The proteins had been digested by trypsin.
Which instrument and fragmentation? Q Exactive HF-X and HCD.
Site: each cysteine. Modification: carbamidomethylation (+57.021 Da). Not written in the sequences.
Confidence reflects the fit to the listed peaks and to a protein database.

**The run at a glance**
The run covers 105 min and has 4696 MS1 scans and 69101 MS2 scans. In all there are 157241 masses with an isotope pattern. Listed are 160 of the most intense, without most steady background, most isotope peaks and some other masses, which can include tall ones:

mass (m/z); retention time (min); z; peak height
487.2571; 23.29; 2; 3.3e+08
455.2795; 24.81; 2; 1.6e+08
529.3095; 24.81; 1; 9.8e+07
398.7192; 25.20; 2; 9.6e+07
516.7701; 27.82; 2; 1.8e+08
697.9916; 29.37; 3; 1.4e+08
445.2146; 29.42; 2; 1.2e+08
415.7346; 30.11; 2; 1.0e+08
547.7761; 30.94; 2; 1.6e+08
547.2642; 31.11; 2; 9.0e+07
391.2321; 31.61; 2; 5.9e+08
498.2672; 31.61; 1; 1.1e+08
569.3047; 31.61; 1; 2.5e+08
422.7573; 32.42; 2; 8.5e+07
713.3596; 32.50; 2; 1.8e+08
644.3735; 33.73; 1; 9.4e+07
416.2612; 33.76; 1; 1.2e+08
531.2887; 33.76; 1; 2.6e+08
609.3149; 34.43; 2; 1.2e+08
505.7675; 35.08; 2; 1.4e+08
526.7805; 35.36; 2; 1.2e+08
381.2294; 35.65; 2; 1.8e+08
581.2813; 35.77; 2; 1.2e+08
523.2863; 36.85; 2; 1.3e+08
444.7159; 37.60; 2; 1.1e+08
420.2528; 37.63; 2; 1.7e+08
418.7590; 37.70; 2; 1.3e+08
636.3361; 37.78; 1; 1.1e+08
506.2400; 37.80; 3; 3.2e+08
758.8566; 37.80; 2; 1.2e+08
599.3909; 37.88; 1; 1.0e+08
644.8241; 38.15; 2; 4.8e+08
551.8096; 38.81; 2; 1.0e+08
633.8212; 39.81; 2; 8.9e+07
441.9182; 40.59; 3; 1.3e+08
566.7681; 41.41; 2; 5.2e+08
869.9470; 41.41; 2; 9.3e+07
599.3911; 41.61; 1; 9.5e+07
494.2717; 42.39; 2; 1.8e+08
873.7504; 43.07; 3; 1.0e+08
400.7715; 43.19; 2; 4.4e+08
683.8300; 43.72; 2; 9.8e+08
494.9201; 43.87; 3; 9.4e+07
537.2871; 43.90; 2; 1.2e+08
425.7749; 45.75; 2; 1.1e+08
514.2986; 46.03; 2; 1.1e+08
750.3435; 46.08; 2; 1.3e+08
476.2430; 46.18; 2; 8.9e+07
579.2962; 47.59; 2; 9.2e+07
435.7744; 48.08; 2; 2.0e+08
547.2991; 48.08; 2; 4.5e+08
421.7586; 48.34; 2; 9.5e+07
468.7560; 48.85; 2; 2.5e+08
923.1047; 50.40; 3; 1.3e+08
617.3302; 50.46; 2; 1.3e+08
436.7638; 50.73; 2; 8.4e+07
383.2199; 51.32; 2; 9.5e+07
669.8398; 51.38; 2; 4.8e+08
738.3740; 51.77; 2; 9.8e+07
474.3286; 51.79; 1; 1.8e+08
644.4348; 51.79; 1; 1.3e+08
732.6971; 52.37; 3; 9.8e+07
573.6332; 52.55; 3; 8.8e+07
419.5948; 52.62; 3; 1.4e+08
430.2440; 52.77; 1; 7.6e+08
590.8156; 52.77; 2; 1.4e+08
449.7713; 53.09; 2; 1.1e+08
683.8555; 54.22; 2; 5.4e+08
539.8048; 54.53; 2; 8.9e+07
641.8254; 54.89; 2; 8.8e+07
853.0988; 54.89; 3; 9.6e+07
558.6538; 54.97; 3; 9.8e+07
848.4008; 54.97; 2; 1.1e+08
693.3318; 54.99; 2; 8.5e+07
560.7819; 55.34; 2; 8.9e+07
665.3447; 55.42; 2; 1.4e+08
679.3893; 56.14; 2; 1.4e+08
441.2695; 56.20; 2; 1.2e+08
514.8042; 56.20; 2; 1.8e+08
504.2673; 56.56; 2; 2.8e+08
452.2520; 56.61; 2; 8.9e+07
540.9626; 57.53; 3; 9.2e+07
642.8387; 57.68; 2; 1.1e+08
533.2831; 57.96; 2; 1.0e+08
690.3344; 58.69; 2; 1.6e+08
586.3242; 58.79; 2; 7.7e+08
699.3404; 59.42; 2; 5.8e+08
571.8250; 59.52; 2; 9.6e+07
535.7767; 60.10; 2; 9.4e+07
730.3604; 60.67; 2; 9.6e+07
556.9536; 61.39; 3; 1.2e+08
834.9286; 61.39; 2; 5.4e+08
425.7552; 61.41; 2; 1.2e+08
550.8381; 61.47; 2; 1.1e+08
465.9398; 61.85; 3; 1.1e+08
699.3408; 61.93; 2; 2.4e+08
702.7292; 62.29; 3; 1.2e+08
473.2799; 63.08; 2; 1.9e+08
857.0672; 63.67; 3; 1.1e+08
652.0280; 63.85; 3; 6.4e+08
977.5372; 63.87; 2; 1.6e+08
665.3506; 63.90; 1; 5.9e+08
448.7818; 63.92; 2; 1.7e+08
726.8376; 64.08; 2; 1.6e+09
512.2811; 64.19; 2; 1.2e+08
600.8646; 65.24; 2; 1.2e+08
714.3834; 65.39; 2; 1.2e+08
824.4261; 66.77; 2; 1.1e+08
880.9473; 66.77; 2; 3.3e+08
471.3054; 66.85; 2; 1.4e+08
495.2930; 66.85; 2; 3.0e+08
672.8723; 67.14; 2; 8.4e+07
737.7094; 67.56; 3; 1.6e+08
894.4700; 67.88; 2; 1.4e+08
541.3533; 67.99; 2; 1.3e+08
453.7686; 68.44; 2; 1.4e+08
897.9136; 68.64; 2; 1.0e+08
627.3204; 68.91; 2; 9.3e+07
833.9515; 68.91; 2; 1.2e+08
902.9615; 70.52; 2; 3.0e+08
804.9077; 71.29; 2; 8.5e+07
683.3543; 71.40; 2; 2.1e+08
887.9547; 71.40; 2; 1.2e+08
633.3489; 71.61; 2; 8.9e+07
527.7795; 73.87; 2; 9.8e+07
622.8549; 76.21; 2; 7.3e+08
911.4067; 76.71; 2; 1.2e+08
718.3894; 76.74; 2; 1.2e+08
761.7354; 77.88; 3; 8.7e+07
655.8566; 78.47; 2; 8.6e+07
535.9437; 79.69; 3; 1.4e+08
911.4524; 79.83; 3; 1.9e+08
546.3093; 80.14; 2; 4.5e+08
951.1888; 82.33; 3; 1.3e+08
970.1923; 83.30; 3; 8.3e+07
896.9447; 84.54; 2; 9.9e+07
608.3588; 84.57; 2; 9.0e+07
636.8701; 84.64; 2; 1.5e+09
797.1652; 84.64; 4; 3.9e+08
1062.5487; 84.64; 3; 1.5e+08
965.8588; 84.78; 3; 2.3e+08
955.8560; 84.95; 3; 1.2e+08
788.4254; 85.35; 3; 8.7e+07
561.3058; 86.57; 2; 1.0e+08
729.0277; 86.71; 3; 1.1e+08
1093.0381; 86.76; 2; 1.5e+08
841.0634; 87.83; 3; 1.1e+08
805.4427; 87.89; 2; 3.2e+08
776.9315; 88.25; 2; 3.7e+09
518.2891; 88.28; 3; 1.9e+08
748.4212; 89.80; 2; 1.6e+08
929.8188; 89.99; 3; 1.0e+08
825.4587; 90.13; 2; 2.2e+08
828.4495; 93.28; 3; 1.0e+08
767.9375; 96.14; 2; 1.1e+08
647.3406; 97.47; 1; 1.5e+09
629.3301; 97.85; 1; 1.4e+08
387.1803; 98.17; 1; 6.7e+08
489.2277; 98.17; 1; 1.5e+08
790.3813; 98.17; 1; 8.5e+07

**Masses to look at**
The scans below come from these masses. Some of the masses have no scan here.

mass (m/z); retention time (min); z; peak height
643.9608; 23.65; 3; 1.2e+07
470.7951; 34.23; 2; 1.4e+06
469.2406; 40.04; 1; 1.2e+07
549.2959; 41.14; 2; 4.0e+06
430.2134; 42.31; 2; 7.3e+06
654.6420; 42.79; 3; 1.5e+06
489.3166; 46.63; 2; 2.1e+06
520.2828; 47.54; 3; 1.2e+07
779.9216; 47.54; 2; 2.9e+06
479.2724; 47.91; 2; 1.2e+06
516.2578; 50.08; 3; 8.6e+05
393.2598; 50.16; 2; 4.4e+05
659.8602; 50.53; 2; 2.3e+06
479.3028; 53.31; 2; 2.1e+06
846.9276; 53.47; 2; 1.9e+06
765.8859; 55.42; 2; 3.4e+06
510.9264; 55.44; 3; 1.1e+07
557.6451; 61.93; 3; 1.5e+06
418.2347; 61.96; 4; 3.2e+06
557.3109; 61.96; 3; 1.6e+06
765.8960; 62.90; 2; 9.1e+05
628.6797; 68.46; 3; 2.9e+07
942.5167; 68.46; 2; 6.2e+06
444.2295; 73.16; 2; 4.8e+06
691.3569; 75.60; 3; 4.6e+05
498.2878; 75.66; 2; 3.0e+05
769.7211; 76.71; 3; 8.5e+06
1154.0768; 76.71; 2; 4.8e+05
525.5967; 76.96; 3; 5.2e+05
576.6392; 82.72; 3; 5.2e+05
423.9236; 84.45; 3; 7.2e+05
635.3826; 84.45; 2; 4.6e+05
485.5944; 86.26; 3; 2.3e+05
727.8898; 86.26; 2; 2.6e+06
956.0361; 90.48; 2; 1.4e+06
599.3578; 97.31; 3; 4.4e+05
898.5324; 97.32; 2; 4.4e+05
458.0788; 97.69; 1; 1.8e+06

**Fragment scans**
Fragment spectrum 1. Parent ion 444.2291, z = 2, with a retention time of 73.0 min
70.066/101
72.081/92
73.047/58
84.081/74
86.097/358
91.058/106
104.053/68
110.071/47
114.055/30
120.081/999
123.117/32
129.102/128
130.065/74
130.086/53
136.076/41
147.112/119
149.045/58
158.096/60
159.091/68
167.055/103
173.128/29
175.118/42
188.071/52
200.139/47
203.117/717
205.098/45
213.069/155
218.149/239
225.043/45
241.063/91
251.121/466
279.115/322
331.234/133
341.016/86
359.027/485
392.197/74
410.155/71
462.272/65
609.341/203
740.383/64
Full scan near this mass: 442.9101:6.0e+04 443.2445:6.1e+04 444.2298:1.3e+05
Likeliest peptide: FMFMIAK
Chance of being right: 99%
Fragment annotation: 84.081 immonium K-NH3 | 86.097 immonium L/I | 104.053 immonium M | 120.081 immonium F | 129.102 y1-H2O | 130.086 y1-NH3 | 147.112 y1 | 200.139 y2-H2O | 218.149 y2 | 251.121 a2 | 279.115 b2 | 331.234 y3 | 392.197 int(FMI) | 410.155 int(MFM) | 462.272 y4 | 609.341 y5 | 740.383 y6

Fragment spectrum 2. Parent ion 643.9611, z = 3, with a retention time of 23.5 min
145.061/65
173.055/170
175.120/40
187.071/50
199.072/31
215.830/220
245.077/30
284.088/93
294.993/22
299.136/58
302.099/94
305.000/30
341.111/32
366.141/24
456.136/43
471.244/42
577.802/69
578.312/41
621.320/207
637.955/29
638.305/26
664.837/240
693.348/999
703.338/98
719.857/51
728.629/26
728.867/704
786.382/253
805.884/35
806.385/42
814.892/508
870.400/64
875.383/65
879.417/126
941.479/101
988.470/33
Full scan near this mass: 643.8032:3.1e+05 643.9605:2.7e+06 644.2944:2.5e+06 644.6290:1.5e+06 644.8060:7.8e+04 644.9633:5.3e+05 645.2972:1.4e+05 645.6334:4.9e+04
Likeliest peptide: GDEGDAGSSGRP[Oxidation]GGPGLQGSR
Chance of being right: 35%
Other candidates: GDEGDAGSSGRPGGP[Oxidation]GLQGSR [35%]; none of these [30%]
Same sequence; the site is what is uncertain.
Fragment annotation (best match): 145.061 a2 | 173.055 b2 | 175.120 y1 | 187.071 int(EG) | 245.077 int(DE) | 284.088 b3-H2O | 302.099 b3 | 341.111 b4-H2O | 456.136 b5-H2O | 471.244 y10(2+) | 577.802 y12(2+) | 621.320 y13(2+) | 637.955 precursor-H2O(3+) | 664.837 y14(2+) | 693.348 y15(2+) | 719.857 y16-H2O(2+) | 728.867 y16(2+) | 786.382 y17(2+) | 805.884 y18-H2O(2+) | 806.385 y18-NH3(2+) | 814.892 y18(2+) | 870.400 y19-H2O(2+) | 879.417 y19(2+) | 941.479 y10

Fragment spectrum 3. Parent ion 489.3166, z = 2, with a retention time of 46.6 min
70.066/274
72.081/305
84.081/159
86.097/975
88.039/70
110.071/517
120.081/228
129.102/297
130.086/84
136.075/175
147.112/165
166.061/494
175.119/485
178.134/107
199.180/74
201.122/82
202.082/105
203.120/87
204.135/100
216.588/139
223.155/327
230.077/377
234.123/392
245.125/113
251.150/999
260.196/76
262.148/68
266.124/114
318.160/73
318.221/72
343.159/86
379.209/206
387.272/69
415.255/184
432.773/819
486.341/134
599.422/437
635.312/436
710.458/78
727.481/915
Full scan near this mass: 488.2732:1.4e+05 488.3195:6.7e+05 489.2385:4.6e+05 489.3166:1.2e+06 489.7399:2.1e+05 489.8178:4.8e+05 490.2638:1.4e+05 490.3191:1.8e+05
Likeliest peptide: LHQLVIVR
Chance of being right: 99%
Fragment annotation: 72.081 immonium V | 86.097 immonium L/I | 110.071 immonium H | 175.119 y1 | 223.155 a2 | 251.150 b2 | 266.124 int(HQ) | 379.209 b3 | 387.272 y3 | 432.773 y7(2+) | 486.341 y4 | 599.422 y5 | 710.458 y6-NH3 | 727.481 y6

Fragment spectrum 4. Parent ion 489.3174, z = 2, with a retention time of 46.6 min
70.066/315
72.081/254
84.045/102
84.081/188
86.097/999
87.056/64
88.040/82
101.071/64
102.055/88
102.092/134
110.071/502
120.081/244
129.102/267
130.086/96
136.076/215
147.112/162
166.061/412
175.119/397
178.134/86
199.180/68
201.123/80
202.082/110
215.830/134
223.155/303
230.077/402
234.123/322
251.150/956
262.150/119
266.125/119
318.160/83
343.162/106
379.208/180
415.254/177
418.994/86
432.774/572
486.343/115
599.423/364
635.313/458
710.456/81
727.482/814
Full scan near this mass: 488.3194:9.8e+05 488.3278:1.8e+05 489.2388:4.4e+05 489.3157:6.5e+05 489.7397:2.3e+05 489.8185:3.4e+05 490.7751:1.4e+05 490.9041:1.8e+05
The same precursor as scan 3 and at about the same time. The peaks in common include that scan's b2, b3, y1, y4, y5, y6 and y7(2+).
Likeliest peptide: LHQLVIVR
Chance of being right: 99%
Fragment annotation: 72.081 immonium V | 84.045 immonium Q-NH3 | 86.097 immonium L/I | 101.071 immonium Q | 110.071 immonium H | 175.119 y1 | 223.155 a2 | 251.150 b2 | 266.125 int(HQ) | 379.208 b3 | 432.774 y7(2+) | 486.343 y4 | 599.423 y5 | 710.456 y6-NH3 | 727.482 y6

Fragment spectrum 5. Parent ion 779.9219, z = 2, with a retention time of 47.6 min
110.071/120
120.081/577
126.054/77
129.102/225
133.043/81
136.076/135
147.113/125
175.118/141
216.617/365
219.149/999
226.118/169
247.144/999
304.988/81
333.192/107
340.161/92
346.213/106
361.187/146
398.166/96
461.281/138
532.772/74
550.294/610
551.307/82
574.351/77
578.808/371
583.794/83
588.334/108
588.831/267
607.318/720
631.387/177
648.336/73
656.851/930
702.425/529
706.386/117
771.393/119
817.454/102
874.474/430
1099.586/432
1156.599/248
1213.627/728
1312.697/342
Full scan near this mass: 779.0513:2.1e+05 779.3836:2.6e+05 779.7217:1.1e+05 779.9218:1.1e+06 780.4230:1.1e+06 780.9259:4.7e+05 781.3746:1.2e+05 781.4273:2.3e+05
Likeliest peptide: FVVGGPQGDAGLTGRK
Chance of being right: 99%
Fragment annotation: 120.081 immonium F | 129.102 y1-H2O | 147.113 y1 | 219.149 a2 | 226.118 int(PQ) | 247.144 b2 | 340.161 int(GGPQ) | 346.213 b3 | 398.166 int(PQGD) | 461.281 y4 | 550.294 y11(2+) | 578.808 y12(2+) | 607.318 y13(2+) | 631.387 y6 | 648.336 y14-NH3(2+) | 656.851 y14(2+) | 702.425 y7 | 706.386 y15(2+) | 817.454 y8 | 874.474 y9 | 1099.586 y11 | 1156.599 y12 | 1213.627 y13 | 1312.697 y14

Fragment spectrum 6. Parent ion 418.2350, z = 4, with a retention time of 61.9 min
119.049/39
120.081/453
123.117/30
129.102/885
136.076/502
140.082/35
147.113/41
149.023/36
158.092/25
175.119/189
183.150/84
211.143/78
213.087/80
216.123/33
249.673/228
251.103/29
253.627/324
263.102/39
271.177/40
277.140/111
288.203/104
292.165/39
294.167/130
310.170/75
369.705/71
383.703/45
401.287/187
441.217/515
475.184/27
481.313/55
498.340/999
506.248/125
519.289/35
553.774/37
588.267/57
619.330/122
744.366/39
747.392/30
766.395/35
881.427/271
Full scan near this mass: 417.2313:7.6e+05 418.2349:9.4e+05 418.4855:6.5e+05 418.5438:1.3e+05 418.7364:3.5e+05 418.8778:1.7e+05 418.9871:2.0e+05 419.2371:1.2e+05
Likeliest peptide: HRPDLFDYKPLLR
Chance of being right: 99%
Fragment annotation: 120.081 immonium F | 136.076 immonium Y | 158.092 y1-NH3 | 175.119 y1 | 183.150 int(PL-CO) | 211.143 int(PL) | 213.087 int(PD) | 249.673 y4(2+) | 253.627 b4(2+) | 263.102 int(FD) | 271.177 y2-NH3 | 277.140 b2-NH3 | 288.203 y2 | 292.165 int(YK) | 294.167 b2 | 310.170 b5(2+) | 383.703 b6(2+) | 401.287 y3 | 441.217 b7(2+) | 481.313 y4-NH3 | 498.340 y4 | 506.248 b4 | 588.267 int(PDLFD) | 619.330 b5 | 766.395 b6 | 881.427 b7

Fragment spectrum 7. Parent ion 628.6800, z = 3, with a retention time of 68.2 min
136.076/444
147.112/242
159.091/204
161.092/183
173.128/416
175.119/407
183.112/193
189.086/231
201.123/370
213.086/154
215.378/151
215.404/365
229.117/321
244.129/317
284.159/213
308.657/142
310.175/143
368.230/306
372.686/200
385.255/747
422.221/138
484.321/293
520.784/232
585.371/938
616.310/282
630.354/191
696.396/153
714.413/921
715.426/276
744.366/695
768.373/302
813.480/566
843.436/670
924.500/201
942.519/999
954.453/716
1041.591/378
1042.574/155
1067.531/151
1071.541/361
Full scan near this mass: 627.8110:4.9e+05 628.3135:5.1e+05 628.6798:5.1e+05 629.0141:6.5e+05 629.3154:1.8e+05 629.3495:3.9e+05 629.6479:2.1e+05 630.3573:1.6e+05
Likeliest peptide: KPDFQQVVEVETLPVR
Chance of being right: 99%
Fragment annotation: 175.119 y1 | 201.123 int(VE-CO) | 213.086 int(PD) | 229.117 int(VE) | 308.657 b5(2+) | 372.686 b6(2+) | 422.221 b7(2+) | 484.321 y4 | 585.371 y5 | 616.310 b5 | 696.396 y6-H2O | 714.413 y6 | 744.366 b6 | 813.480 y7 | 843.436 b7 | 924.500 b8-H2O | 942.519 precursor(2+) | 1041.591 y9 | 1071.541 b9

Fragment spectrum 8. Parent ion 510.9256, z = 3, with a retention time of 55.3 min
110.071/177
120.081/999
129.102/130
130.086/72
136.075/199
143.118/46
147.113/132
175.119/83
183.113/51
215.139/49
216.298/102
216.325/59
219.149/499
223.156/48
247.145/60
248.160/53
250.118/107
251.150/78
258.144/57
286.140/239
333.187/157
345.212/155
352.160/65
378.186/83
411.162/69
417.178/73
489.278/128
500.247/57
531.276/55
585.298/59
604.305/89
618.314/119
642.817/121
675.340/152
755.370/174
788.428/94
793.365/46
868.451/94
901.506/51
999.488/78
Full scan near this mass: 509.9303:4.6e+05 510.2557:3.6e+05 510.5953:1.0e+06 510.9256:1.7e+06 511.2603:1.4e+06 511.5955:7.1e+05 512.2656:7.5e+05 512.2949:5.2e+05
Likeliest peptide: FVDGLMIHSGEPTK
Chance of being right: 99%
Fragment annotation: 110.071 immonium H | 120.081 immonium F | 129.102 y1-H2O | 130.086 y1-NH3 | 147.113 y1 | 219.149 a2 | 223.156 int(IH-CO) | 247.145 b2 | 248.160 y2 | 251.150 int(IH) | 286.140 int(DGL) | 345.212 y3 | 378.186 y7(2+) | 411.162 int(HSGE) | 417.178 int(DGLM) | 500.247 y9(2+) | 531.276 y5 | 585.298 y11(2+) | 618.314 y6 | 642.817 y12(2+) | 755.370 y7 | 868.451 y8 | 999.488 y9

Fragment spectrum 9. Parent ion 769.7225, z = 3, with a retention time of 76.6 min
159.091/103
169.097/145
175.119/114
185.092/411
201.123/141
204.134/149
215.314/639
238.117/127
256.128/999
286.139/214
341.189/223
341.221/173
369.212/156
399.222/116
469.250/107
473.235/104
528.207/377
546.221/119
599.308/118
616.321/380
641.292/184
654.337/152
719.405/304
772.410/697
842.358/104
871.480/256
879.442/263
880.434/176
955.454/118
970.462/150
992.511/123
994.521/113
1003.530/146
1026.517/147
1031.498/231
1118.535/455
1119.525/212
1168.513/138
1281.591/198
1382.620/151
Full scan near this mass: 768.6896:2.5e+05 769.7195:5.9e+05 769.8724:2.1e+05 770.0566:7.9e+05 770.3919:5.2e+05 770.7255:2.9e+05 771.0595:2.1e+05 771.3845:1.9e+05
Likeliest peptide: SPAIGIDLGTTYSCVGVFQHGK
Chance of being right: 99%
Fragment annotation: 169.097 int(PA) | 185.092 b2 | 204.134 y2 | 238.117 b3-H2O | 256.128 b3 | 286.139 int(GID) | 341.189 y3 | 369.212 b4 | 399.222 int(IGID) | 469.250 y4 | 616.321 y5 | 654.337 b7 | 772.410 y7 | 871.480 y8 | 1026.517 y19(2+) | 1031.498 y9 | 1118.535 y10 | 1281.591 y11

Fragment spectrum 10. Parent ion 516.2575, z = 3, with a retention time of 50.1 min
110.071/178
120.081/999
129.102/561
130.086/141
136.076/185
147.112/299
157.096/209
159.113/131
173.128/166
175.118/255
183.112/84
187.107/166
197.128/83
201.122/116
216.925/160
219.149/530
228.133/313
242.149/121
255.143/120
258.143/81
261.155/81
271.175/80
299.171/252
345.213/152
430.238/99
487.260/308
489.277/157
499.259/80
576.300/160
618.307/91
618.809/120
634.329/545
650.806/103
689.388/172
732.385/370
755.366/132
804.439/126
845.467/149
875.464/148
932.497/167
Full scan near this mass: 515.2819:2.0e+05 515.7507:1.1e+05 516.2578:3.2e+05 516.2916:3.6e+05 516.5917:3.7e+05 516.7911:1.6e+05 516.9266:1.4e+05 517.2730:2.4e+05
Compared with scan 8, this peptide measures about 16.00 Da heavier. Shared peaks include scan 8's y1, y3, y6 and y7. Shifted by that mass, divided by the ion's charge: scan 8's y12(2+) to 650.806.
Likeliest peptide: FVDGLM[Oxidation]IHSGEPTK
Chance of being right: 90%
Fragment annotation: 110.071 immonium H | 120.081 immonium F | 129.102 y1-H2O | 130.086 y1-NH3 | 147.112 y1 | 219.149 a2 | 345.213 y3 | 618.307 y6 | 618.809 y12-CH4SO(2+) | 650.806 y12(2+) | 755.366 y7

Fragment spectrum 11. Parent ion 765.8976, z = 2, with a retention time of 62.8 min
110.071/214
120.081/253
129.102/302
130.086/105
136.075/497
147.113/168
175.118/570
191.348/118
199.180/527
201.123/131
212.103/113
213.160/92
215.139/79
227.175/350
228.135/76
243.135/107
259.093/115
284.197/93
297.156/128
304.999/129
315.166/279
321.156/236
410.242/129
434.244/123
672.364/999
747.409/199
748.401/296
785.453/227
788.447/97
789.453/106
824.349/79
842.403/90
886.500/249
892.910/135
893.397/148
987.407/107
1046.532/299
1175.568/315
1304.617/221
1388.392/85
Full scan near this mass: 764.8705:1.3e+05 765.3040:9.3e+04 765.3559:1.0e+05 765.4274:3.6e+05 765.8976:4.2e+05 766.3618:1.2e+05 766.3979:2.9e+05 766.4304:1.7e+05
Likeliest peptide: ILEECTLPLTGER
Chance of being right: 99%
Fragment annotation: 175.118 y1 | 199.180 a2 | 215.139 int(TL) | 227.175 b2 | 243.135 int(LE) | 259.093 int(EE) | 672.364 y6 | 785.453 y7 | 886.500 y8 | 1046.532 y9 | 1175.568 y10 | 1304.617 y11

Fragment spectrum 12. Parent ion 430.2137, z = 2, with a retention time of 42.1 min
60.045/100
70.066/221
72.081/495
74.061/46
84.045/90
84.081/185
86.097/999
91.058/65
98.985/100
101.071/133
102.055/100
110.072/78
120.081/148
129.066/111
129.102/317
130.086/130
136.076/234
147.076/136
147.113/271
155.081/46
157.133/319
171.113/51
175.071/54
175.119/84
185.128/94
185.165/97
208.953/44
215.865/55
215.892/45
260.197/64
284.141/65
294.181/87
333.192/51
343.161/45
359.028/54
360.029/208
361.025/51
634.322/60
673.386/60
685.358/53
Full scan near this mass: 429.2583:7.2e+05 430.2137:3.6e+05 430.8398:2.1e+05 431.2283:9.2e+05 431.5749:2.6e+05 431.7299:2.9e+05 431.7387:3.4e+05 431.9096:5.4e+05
Likeliest peptide: SSYEVFK
Chance of being right: 25%
Other candidates: none of these [75%]
Fragment annotation: 60.045 a1 | 72.081 immonium V | 84.045 immonium E-H2O | 84.081 immonium K-NH3 | 102.055 immonium E | 120.081 immonium F | 129.102 y1-H2O | 130.086 y1-NH3 | 136.076 immonium Y | 147.076 a2 | 147.113 y1 | 175.071 b2 | 294.181 y2 | 685.358 y5

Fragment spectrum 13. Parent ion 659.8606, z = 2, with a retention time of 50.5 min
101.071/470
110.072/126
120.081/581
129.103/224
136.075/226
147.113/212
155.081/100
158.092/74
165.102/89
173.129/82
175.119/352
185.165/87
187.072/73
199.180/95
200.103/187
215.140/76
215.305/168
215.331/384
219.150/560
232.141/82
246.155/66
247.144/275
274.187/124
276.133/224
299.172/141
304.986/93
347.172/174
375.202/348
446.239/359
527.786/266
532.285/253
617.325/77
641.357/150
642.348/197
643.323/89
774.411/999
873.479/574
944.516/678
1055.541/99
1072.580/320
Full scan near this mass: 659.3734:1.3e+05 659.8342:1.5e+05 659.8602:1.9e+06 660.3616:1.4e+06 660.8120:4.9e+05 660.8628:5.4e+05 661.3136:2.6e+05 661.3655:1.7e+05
Likeliest peptide: VFQAVIETQQR
Chance of being right: 99%
Fragment annotation: 101.071 immonium Q | 120.081 immonium F | 158.092 y1-NH3 | 175.119 y1 | 200.103 int(QA) | 219.150 a2 | 247.144 b2 | 276.133 int(FQ) | 299.172 int(QAV) | 347.172 int(FQA) | 375.202 b3 | 446.239 b4 | 527.786 y9-H2O(2+) | 532.285 y4 | 774.411 y6 | 873.479 y7 | 944.516 y8 | 1055.541 y9-NH3 | 1072.580 y9

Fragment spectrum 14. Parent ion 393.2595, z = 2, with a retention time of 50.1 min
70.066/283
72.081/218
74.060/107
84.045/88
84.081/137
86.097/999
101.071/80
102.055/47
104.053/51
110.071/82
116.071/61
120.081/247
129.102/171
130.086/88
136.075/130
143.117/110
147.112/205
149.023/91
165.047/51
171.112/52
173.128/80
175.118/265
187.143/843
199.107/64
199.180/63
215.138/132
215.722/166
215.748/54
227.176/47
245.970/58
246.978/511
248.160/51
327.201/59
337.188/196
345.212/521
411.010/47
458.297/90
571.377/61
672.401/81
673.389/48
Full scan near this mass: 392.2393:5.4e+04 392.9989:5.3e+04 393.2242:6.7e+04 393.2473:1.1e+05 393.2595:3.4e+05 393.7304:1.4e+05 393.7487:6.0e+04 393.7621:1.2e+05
Likeliest peptide: TLIIPTK
Chance of being right: 90%
Fragment annotation: 70.066 immonium P | 74.060 a1 | 84.081 immonium K-NH3 | 86.097 immonium L/I | 129.102 y1-H2O | 130.086 y1-NH3 | 147.112 y1 | 171.112 int(PT-CO) | 187.143 a2 | 199.107 int(PT) | 199.180 int(LI-CO) | 215.138 b2 | 227.176 int(LI) | 248.160 y2 | 327.201 y3-H2O | 345.212 y3 | 458.297 y4 | 571.377 y5

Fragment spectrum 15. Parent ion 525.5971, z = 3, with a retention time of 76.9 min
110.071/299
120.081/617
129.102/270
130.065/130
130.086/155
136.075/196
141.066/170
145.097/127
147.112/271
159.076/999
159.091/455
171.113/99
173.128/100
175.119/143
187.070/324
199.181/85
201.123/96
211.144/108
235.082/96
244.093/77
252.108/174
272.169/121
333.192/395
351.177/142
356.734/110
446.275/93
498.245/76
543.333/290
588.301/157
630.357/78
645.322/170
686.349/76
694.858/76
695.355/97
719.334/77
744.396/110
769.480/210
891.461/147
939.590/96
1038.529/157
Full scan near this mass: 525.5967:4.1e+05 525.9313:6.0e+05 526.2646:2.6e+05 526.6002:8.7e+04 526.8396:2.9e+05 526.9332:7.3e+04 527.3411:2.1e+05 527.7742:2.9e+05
Likeliest peptide: DAVNHFFNSPLWK
Chance of being right: 99%
Fragment annotation: 110.071 immonium H | 120.081 immonium F | 129.102 y1-H2O | 130.086 y1-NH3 | 147.112 y1 | 159.076 a2 | 159.091 immonium W | 171.113 int(AV) | 187.070 b2 | 211.144 int(PL) | 252.108 int(NH) | 272.169 y4(2+) | 333.192 y2 | 351.177 int(VNH) | 446.275 y3 | 498.245 int(VNHF) | 543.333 y4 | 588.301 y9(2+) | 630.357 y5 | 645.322 y10(2+) | 686.349 y11-NH3(2+) | 694.858 y11(2+) | 695.355 y11(2+)+i | 744.396 y6 | 891.461 y7 | 1038.529 y8

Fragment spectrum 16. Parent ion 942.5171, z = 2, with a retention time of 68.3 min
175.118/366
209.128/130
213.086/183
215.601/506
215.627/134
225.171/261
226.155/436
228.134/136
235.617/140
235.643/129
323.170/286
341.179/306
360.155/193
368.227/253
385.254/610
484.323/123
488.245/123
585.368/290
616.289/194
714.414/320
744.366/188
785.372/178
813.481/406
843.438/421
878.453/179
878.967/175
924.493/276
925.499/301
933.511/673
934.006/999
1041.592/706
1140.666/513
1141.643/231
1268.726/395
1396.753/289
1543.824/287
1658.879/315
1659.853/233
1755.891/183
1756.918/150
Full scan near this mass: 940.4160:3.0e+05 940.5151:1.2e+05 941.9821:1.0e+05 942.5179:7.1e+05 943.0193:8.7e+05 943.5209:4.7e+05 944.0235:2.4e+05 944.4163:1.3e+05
The same neutral mass as scan 7, at another charge and at about the same time. Shared peaks include that scan's b6, b7, y1, y4, y5, y6, y7 and y9.
Likeliest peptide: KPDFQQVVEVETLPVR
Chance of being right: 99%
Fragment annotation: 175.118 y1 | 209.128 b2-NH3 | 213.086 int(PD) | 226.155 b2 | 228.134 int(QV) | 323.170 b3-H2O | 341.179 b3 | 360.155 int(PDF) | 484.323 y4 | 488.245 b4 | 585.368 y5 | 714.414 y6 | 744.366 b6 | 813.481 y7 | 843.438 b7 | 878.453 y15(2+) | 924.493 b8-H2O | 925.499 y8-NH3 | 933.511 precursor-H2O(2+) | 934.006 precursor-NH3(2+) | 1041.592 y9 | 1140.666 y10 | 1268.726 y11 | 1396.753 y12 | 1543.824 y13 | 1658.879 y14

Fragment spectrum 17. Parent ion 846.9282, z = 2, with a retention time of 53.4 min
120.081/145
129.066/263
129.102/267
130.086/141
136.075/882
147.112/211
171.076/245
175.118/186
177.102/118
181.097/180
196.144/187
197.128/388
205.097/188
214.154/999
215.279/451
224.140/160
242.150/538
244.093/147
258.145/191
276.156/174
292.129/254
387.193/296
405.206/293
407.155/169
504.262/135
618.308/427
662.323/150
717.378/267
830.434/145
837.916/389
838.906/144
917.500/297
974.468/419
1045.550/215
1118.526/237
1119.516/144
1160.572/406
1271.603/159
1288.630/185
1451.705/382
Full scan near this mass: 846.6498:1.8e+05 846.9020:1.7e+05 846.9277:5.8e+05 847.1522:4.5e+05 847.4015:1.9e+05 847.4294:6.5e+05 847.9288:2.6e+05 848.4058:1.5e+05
Likeliest peptide: no reliable match

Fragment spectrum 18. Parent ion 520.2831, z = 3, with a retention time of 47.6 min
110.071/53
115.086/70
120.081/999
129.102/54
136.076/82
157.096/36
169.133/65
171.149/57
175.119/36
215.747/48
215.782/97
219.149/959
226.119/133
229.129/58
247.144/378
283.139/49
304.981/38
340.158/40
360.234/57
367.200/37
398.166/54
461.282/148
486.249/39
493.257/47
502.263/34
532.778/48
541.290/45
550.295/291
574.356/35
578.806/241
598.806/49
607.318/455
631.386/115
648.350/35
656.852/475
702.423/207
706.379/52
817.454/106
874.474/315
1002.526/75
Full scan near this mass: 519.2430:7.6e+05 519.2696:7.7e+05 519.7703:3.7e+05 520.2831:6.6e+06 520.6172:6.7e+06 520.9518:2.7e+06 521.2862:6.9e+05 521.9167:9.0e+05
Same neutral mass as scan 5, in a different charge state and at about the same time. Recurring here: that scan's y7, y8, y9, y11(2+), y12(2+), y13(2+), y14(2+) and y15(2+).
Likeliest peptide: FVVGGPQGDAGLTGRK
Chance of being right: 99%
Fragment annotation: 120.081 immonium F | 129.102 y1-H2O | 157.096 int(VG) | 219.149 a2 | 226.119 int(PQ) | 247.144 b2 | 283.139 int(GPQ) | 340.158 int(GGPQ) | 360.234 y3 | 398.166 int(PQGD) | 461.282 y4 | 493.257 y10-NH3(2+) | 541.290 y11-H2O(2+) | 550.295 y11(2+) | 578.806 y12(2+) | 598.806 y13-NH3(2+) | 607.318 y13(2+) | 631.386 y6 | 656.852 y14(2+) | 702.423 y7 | 706.379 y15(2+) | 817.454 y8 | 874.474 y9 | 1002.526 y10

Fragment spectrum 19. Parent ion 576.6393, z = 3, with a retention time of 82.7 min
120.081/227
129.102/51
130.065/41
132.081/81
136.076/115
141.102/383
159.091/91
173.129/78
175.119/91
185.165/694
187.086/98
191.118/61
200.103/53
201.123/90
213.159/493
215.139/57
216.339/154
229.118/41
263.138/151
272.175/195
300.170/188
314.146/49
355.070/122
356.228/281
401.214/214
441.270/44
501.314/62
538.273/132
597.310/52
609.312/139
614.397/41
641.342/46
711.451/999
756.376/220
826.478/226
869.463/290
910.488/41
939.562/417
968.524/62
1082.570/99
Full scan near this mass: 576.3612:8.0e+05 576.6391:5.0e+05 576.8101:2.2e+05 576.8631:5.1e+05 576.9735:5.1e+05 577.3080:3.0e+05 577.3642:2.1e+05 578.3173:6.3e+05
Likeliest peptide: LWFAQNVLFAHPER
Chance of being right: 99%
Fragment annotation: 120.081 immonium F | 159.091 immonium W | 175.119 y1 | 272.175 a2 | 300.170 b2 | 314.146 int(AQN) | 401.214 y3 | 538.273 y4 | 597.310 y10-NH3(2+) | 609.312 y5 | 641.342 y11(2+) | 756.376 y6 | 869.463 y7 | 968.524 y8 | 1082.570 y9

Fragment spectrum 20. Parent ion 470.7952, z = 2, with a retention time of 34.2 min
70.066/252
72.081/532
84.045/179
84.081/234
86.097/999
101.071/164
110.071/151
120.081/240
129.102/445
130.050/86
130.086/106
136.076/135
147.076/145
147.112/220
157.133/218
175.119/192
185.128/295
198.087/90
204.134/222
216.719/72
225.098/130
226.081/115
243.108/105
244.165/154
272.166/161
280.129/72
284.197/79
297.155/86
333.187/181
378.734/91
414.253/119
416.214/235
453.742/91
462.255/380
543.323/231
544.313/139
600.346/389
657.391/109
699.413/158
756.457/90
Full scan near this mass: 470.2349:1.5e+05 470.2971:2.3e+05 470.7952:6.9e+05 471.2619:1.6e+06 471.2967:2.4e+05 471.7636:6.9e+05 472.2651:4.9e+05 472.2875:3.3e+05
Likeliest peptide: IAVIKPDGK
Chance of being right: 99%
Fragment annotation: 70.066 immonium P | 72.081 immonium V | 84.081 immonium K-NH3 | 86.097 immonium L/I | 129.102 y1-H2O | 130.086 y1-NH3 | 147.112 y1 | 157.133 a2 | 185.128 b2 | 204.134 y2 | 284.197 b3 | 378.734 y7(2+) | 414.253 y8(2+) | 416.214 y4 | 544.313 y5 | 657.391 y6 | 756.457 y7

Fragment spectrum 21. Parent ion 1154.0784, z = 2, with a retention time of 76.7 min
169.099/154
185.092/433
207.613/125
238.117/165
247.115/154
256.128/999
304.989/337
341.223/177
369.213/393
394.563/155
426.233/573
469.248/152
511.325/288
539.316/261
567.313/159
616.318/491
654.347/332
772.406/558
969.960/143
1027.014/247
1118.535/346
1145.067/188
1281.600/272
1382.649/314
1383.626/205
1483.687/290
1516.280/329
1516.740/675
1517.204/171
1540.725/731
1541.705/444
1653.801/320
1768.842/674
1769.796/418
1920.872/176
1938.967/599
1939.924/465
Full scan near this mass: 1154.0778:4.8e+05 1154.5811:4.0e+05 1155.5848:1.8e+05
Same neutral mass as scan 9, in a different charge state and at about the same time. Shared peaks include scan 9's b3, b4, b7, y4, y5, y7, y10 and y11.
Likeliest peptide: SPAIGIDLGTTYSCVGVFQHGK
Chance of being right: 99%
Fragment annotation: 169.099 int(PA) | 185.092 b2 | 238.117 b3-H2O | 256.128 b3 | 369.213 b4 | 426.233 b5 | 469.248 y4 | 511.325 a6 | 539.316 b6 | 567.313 int(PAIGID) | 616.318 y5 | 654.347 b7 | 772.406 y7 | 969.960 y18(2+) | 1118.535 y10 | 1145.067 precursor-H2O(2+) | 1281.600 y11 | 1382.649 y12 | 1483.687 y13 | 1540.725 y14 | 1653.801 y15 | 1768.842 y16 | 1938.967 y18

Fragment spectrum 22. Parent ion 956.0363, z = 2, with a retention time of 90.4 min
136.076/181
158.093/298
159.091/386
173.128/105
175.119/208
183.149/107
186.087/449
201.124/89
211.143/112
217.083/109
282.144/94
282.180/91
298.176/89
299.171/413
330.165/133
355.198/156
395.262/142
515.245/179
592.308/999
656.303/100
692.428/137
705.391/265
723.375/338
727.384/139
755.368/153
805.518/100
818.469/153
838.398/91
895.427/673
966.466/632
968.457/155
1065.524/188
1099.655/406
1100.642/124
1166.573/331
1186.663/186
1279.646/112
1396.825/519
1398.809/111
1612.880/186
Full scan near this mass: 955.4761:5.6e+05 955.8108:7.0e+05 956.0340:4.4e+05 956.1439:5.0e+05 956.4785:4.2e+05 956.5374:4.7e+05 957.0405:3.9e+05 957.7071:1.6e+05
Likeliest peptide: NAIDTPLSPAIIIPNSFK
Chance of being right: 90%
Fragment annotation: 158.093 a2 | 173.128 int(LS-CO) | 183.149 int(PL-CO) | 186.087 b2 | 201.124 int(LS) | 211.143 int(PL) | 217.083 int(DT) | 282.144 b3-NH3 | 282.180 int(PAI) | 298.176 int(PLS) | 299.171 b3 | 330.165 int(IDT) | 395.262 int(PAII) | 515.245 b5 | 592.308 y5 | 705.391 y6 | 818.469 y7 | 1099.655 y10 | 1186.663 y11 | 1396.825 y13 | 1398.809 b14-H2O | 1612.880 y15

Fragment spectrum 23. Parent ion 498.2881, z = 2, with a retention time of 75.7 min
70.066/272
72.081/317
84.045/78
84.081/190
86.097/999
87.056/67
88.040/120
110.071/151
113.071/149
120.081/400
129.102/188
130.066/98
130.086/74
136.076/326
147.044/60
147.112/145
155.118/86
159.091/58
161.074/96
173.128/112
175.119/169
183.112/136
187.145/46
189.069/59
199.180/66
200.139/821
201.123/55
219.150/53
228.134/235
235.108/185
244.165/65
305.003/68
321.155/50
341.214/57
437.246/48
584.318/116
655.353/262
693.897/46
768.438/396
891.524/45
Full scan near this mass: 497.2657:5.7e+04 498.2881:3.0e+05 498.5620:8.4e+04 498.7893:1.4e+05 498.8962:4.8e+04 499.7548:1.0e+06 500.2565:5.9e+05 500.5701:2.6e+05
Likeliest peptide: NILAFVYR
Chance of being right: 80%
Other candidates: none of these [20%]
Fragment annotation: 72.081 immonium V | 86.097 immonium L/I | 87.056 a1 | 120.081 immonium F | 136.076 immonium Y | 175.119 y1 | 200.139 a2 | 228.134 b2 | 321.155 y2-NH3 | 341.214 b3 | 437.246 y3 | 584.318 y4 | 655.353 y5 | 768.438 y6

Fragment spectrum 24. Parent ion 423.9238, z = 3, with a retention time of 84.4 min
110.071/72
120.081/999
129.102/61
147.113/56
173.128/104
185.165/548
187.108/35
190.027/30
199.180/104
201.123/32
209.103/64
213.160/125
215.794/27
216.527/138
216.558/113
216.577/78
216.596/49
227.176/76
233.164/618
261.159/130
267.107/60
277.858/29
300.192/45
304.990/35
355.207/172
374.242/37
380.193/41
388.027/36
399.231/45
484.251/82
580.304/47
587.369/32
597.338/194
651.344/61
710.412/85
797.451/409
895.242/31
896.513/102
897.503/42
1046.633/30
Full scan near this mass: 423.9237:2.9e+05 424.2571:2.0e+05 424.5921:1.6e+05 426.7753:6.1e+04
Likeliest peptide: FILVSLLEHAK
Chance of being right: 99%
Fragment annotation: 110.071 immonium H | 120.081 immonium F | 129.102 y1-H2O | 147.113 y1 | 185.165 int(LV-CO) | 187.108 int(VS) | 199.180 int(IL-CO) | 201.123 y2-NH3 | 209.103 int(HA) | 213.160 int(LV) | 227.176 int(IL) | 233.164 a2 | 261.159 b2 | 267.107 int(EH) | 300.192 int(LVS) | 355.207 y3 | 374.242 b3 | 380.193 int(LEH) | 399.231 y7(2+) | 484.251 y4 | 580.304 y5-NH3 | 597.338 y5 | 710.412 y6 | 797.451 y7 | 896.513 y8

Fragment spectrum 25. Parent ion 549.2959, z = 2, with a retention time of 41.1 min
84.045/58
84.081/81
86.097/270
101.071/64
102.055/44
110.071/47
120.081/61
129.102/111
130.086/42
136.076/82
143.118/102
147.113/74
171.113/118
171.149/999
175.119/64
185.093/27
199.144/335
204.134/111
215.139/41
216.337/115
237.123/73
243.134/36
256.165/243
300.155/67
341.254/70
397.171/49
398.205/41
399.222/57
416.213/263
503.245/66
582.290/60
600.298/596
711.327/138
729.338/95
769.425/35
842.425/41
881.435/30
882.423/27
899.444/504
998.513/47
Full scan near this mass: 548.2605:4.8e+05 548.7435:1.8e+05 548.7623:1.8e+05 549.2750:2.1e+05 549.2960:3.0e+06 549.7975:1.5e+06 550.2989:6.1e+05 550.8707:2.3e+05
Likeliest peptide: none found

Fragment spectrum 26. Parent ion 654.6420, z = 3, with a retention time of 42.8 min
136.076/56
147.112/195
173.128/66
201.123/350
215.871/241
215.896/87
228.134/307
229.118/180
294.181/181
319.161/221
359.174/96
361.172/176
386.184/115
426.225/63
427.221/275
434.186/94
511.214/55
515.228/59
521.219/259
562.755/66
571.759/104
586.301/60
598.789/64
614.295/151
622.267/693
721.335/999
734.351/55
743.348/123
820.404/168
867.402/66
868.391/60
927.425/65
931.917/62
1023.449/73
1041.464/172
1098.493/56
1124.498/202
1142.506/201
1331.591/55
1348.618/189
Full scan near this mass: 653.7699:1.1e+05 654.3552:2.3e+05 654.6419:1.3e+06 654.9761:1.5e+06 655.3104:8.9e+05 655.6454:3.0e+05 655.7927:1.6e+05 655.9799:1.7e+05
Likeliest peptide: unidentified

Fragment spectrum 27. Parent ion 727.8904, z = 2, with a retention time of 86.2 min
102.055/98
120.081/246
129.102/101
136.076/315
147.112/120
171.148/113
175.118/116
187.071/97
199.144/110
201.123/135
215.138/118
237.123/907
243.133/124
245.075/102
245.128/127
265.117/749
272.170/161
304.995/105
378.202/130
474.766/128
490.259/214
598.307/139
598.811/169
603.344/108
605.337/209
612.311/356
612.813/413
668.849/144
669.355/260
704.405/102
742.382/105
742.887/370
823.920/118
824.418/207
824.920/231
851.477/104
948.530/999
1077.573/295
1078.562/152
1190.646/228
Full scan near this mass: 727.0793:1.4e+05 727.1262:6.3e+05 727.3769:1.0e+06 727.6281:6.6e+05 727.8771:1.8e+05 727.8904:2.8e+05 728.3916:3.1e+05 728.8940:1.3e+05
Likeliest peptide: TYIEPFVFSVPR
Chance of being right: 99%
Fragment annotation: 102.055 immonium E | 120.081 immonium F | 136.076 immonium Y | 175.118 y1 | 215.138 int(IE-CO) | 237.123 a2 | 243.133 int(IE) | 245.128 int(PF) | 265.117 b2 | 272.170 y2 | 378.202 b3 | 474.766 y8(2+) | 605.337 y5 | 668.849 y11-NH3(2+) | 704.405 y6 | 851.477 y7 | 948.530 y8 | 1077.573 y9 | 1190.646 y10

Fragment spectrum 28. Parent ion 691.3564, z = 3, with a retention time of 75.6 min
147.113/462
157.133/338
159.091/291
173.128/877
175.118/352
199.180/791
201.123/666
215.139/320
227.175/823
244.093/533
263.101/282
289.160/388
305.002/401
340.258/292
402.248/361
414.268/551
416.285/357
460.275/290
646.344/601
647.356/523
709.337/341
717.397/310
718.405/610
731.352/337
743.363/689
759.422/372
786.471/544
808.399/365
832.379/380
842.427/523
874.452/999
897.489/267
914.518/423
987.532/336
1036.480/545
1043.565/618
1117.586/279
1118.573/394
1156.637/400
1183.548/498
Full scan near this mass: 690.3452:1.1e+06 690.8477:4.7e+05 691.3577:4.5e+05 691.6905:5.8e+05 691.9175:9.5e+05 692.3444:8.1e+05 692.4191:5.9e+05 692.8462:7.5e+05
Likeliest peptide: KDNSLNAVNELDLADALEK
Chance of being right: 90%
Fragment annotation: 147.113 y1 | 460.275 y4 | 646.344 y6 | 743.363 b7 | 759.422 y7 | 842.427 b8 | 874.452 y8 | 987.532 y9
Further peaks fit a co-eluting peptide: LLIEQGDVVGVLK (2+), giving 227.175 b2 | 340.258 b3 | 416.285 y4 | 786.471 y8 | 1043.565 y10

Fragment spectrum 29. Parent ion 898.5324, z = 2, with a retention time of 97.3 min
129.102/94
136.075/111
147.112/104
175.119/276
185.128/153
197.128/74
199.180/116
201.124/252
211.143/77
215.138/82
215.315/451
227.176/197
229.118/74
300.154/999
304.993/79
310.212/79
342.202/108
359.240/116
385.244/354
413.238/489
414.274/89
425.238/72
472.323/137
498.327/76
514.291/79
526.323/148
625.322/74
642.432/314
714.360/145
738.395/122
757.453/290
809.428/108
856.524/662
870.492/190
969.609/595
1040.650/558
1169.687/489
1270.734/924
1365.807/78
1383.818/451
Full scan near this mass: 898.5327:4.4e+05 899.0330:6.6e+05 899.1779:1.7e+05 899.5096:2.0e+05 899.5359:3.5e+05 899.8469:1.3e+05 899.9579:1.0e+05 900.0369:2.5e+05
Likeliest peptide: not identified

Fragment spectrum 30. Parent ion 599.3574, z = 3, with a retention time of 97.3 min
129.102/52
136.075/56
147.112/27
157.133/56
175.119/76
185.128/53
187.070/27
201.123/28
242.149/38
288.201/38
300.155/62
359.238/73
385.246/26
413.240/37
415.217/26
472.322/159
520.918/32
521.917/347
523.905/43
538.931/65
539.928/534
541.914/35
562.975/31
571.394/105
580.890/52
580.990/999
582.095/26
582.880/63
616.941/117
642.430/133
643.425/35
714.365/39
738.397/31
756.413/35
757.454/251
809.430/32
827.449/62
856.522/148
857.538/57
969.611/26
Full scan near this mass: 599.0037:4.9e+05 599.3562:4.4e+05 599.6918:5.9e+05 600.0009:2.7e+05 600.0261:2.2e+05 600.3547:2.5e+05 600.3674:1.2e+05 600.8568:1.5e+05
Likeliest peptide: LADVLTE[Methyl]AIVDAVLAIR
Chance of being right: 40%
Other candidates: LAD[Methyl]VLTEAIVDAVLAIR [35%]; none of these [25%]
Same sequence; the site is what is uncertain.
Fragment annotation (best match): 157.133 a2 | 175.119 y1 | 185.128 b2 | 288.201 y2 | 300.155 b3 | 359.238 y3 | 472.322 y4 | 571.394 y5 | 642.430 y6 | 738.397 b7-H2O | 756.413 b7 | 757.454 y7 | 809.430 b8-H2O | 827.449 b8 | 856.522 y8 | 969.611 y9

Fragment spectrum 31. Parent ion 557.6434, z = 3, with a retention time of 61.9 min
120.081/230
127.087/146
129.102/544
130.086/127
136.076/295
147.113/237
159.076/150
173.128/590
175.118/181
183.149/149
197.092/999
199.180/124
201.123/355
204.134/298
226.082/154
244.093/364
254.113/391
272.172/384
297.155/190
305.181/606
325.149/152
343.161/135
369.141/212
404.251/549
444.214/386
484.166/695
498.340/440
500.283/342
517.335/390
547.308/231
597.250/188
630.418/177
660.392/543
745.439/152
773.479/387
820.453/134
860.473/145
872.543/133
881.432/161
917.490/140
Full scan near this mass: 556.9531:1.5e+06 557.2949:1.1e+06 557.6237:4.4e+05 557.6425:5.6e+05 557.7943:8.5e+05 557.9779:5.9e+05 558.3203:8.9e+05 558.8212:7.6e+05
Likeliest peptide: HRPDLFDYKPLLR as its M+1 isotope
Chance of being right: 35%
Other candidates: LSKGNDGNITKNGKPK [20%]; none of these [45%]
The evidence is split between these peptides.
Fragment annotation (best match): 120.081 immonium F | 136.076 immonium Y | 175.118 y1 | 498.340 y4 | 881.432 b7

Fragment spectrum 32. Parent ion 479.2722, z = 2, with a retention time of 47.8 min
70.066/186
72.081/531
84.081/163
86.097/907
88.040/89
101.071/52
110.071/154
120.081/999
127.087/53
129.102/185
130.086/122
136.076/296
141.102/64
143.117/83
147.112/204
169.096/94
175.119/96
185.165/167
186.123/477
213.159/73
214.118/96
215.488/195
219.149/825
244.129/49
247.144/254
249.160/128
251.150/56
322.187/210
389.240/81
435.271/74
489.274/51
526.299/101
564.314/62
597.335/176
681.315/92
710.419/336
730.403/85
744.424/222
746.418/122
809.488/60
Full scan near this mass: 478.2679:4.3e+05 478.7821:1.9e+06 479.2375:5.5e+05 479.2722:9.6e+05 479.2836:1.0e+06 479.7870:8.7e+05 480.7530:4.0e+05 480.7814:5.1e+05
Likeliest peptide: unknown

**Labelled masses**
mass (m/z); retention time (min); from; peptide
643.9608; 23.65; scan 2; GDEGDAGSSGRP[Oxidation]GGPGLQGSR (only a guess)
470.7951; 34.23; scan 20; IAVIKPDGK
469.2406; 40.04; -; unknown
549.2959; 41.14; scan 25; unknown
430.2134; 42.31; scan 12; SSYEVFK (only a guess)
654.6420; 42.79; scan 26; unknown
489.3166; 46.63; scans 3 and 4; LHQLVIVR
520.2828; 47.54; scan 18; FVVGGPQGDAGLTGRK
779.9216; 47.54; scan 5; FVVGGPQGDAGLTGRK
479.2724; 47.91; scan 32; unknown
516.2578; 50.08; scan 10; FVDGLM[Oxidation]IHSGEPTK
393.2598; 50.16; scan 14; TLIIPTK
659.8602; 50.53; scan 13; VFQAVIETQQR
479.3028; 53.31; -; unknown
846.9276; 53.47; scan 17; unknown
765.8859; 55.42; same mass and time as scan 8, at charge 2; FVDGLMIHSGEPTK
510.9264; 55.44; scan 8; FVDGLMIHSGEPTK
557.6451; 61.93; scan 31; HRPDLFDYKPLLR as its M+1 isotope (only a guess)
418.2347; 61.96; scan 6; HRPDLFDYKPLLR
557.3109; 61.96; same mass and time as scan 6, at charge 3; HRPDLFDYKPLLR
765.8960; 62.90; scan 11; ILEECTLPLTGER
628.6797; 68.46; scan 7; KPDFQQVVEVETLPVR
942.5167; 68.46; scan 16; KPDFQQVVEVETLPVR
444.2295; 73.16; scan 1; FMFMIAK
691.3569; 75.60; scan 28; KDNSLNAVNELDLADALEK
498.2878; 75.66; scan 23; NILAFVYR (uncertain)
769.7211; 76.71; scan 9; SPAIGIDLGTTYSCVGVFQHGK
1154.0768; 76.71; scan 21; SPAIGIDLGTTYSCVGVFQHGK
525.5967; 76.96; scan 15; DAVNHFFNSPLWK
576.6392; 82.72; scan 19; LWFAQNVLFAHPER
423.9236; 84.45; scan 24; FILVSLLEHAK
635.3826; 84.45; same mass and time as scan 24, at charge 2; FILVSLLEHAK
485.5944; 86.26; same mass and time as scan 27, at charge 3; TYIEPFVFSVPR
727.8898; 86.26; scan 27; TYIEPFVFSVPR
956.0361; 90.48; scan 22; NAIDTPLSPAIIIPNSFK
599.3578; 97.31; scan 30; LADVLTE[Methyl]AIVDAVLAIR (only a guess)
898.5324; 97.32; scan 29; unknown
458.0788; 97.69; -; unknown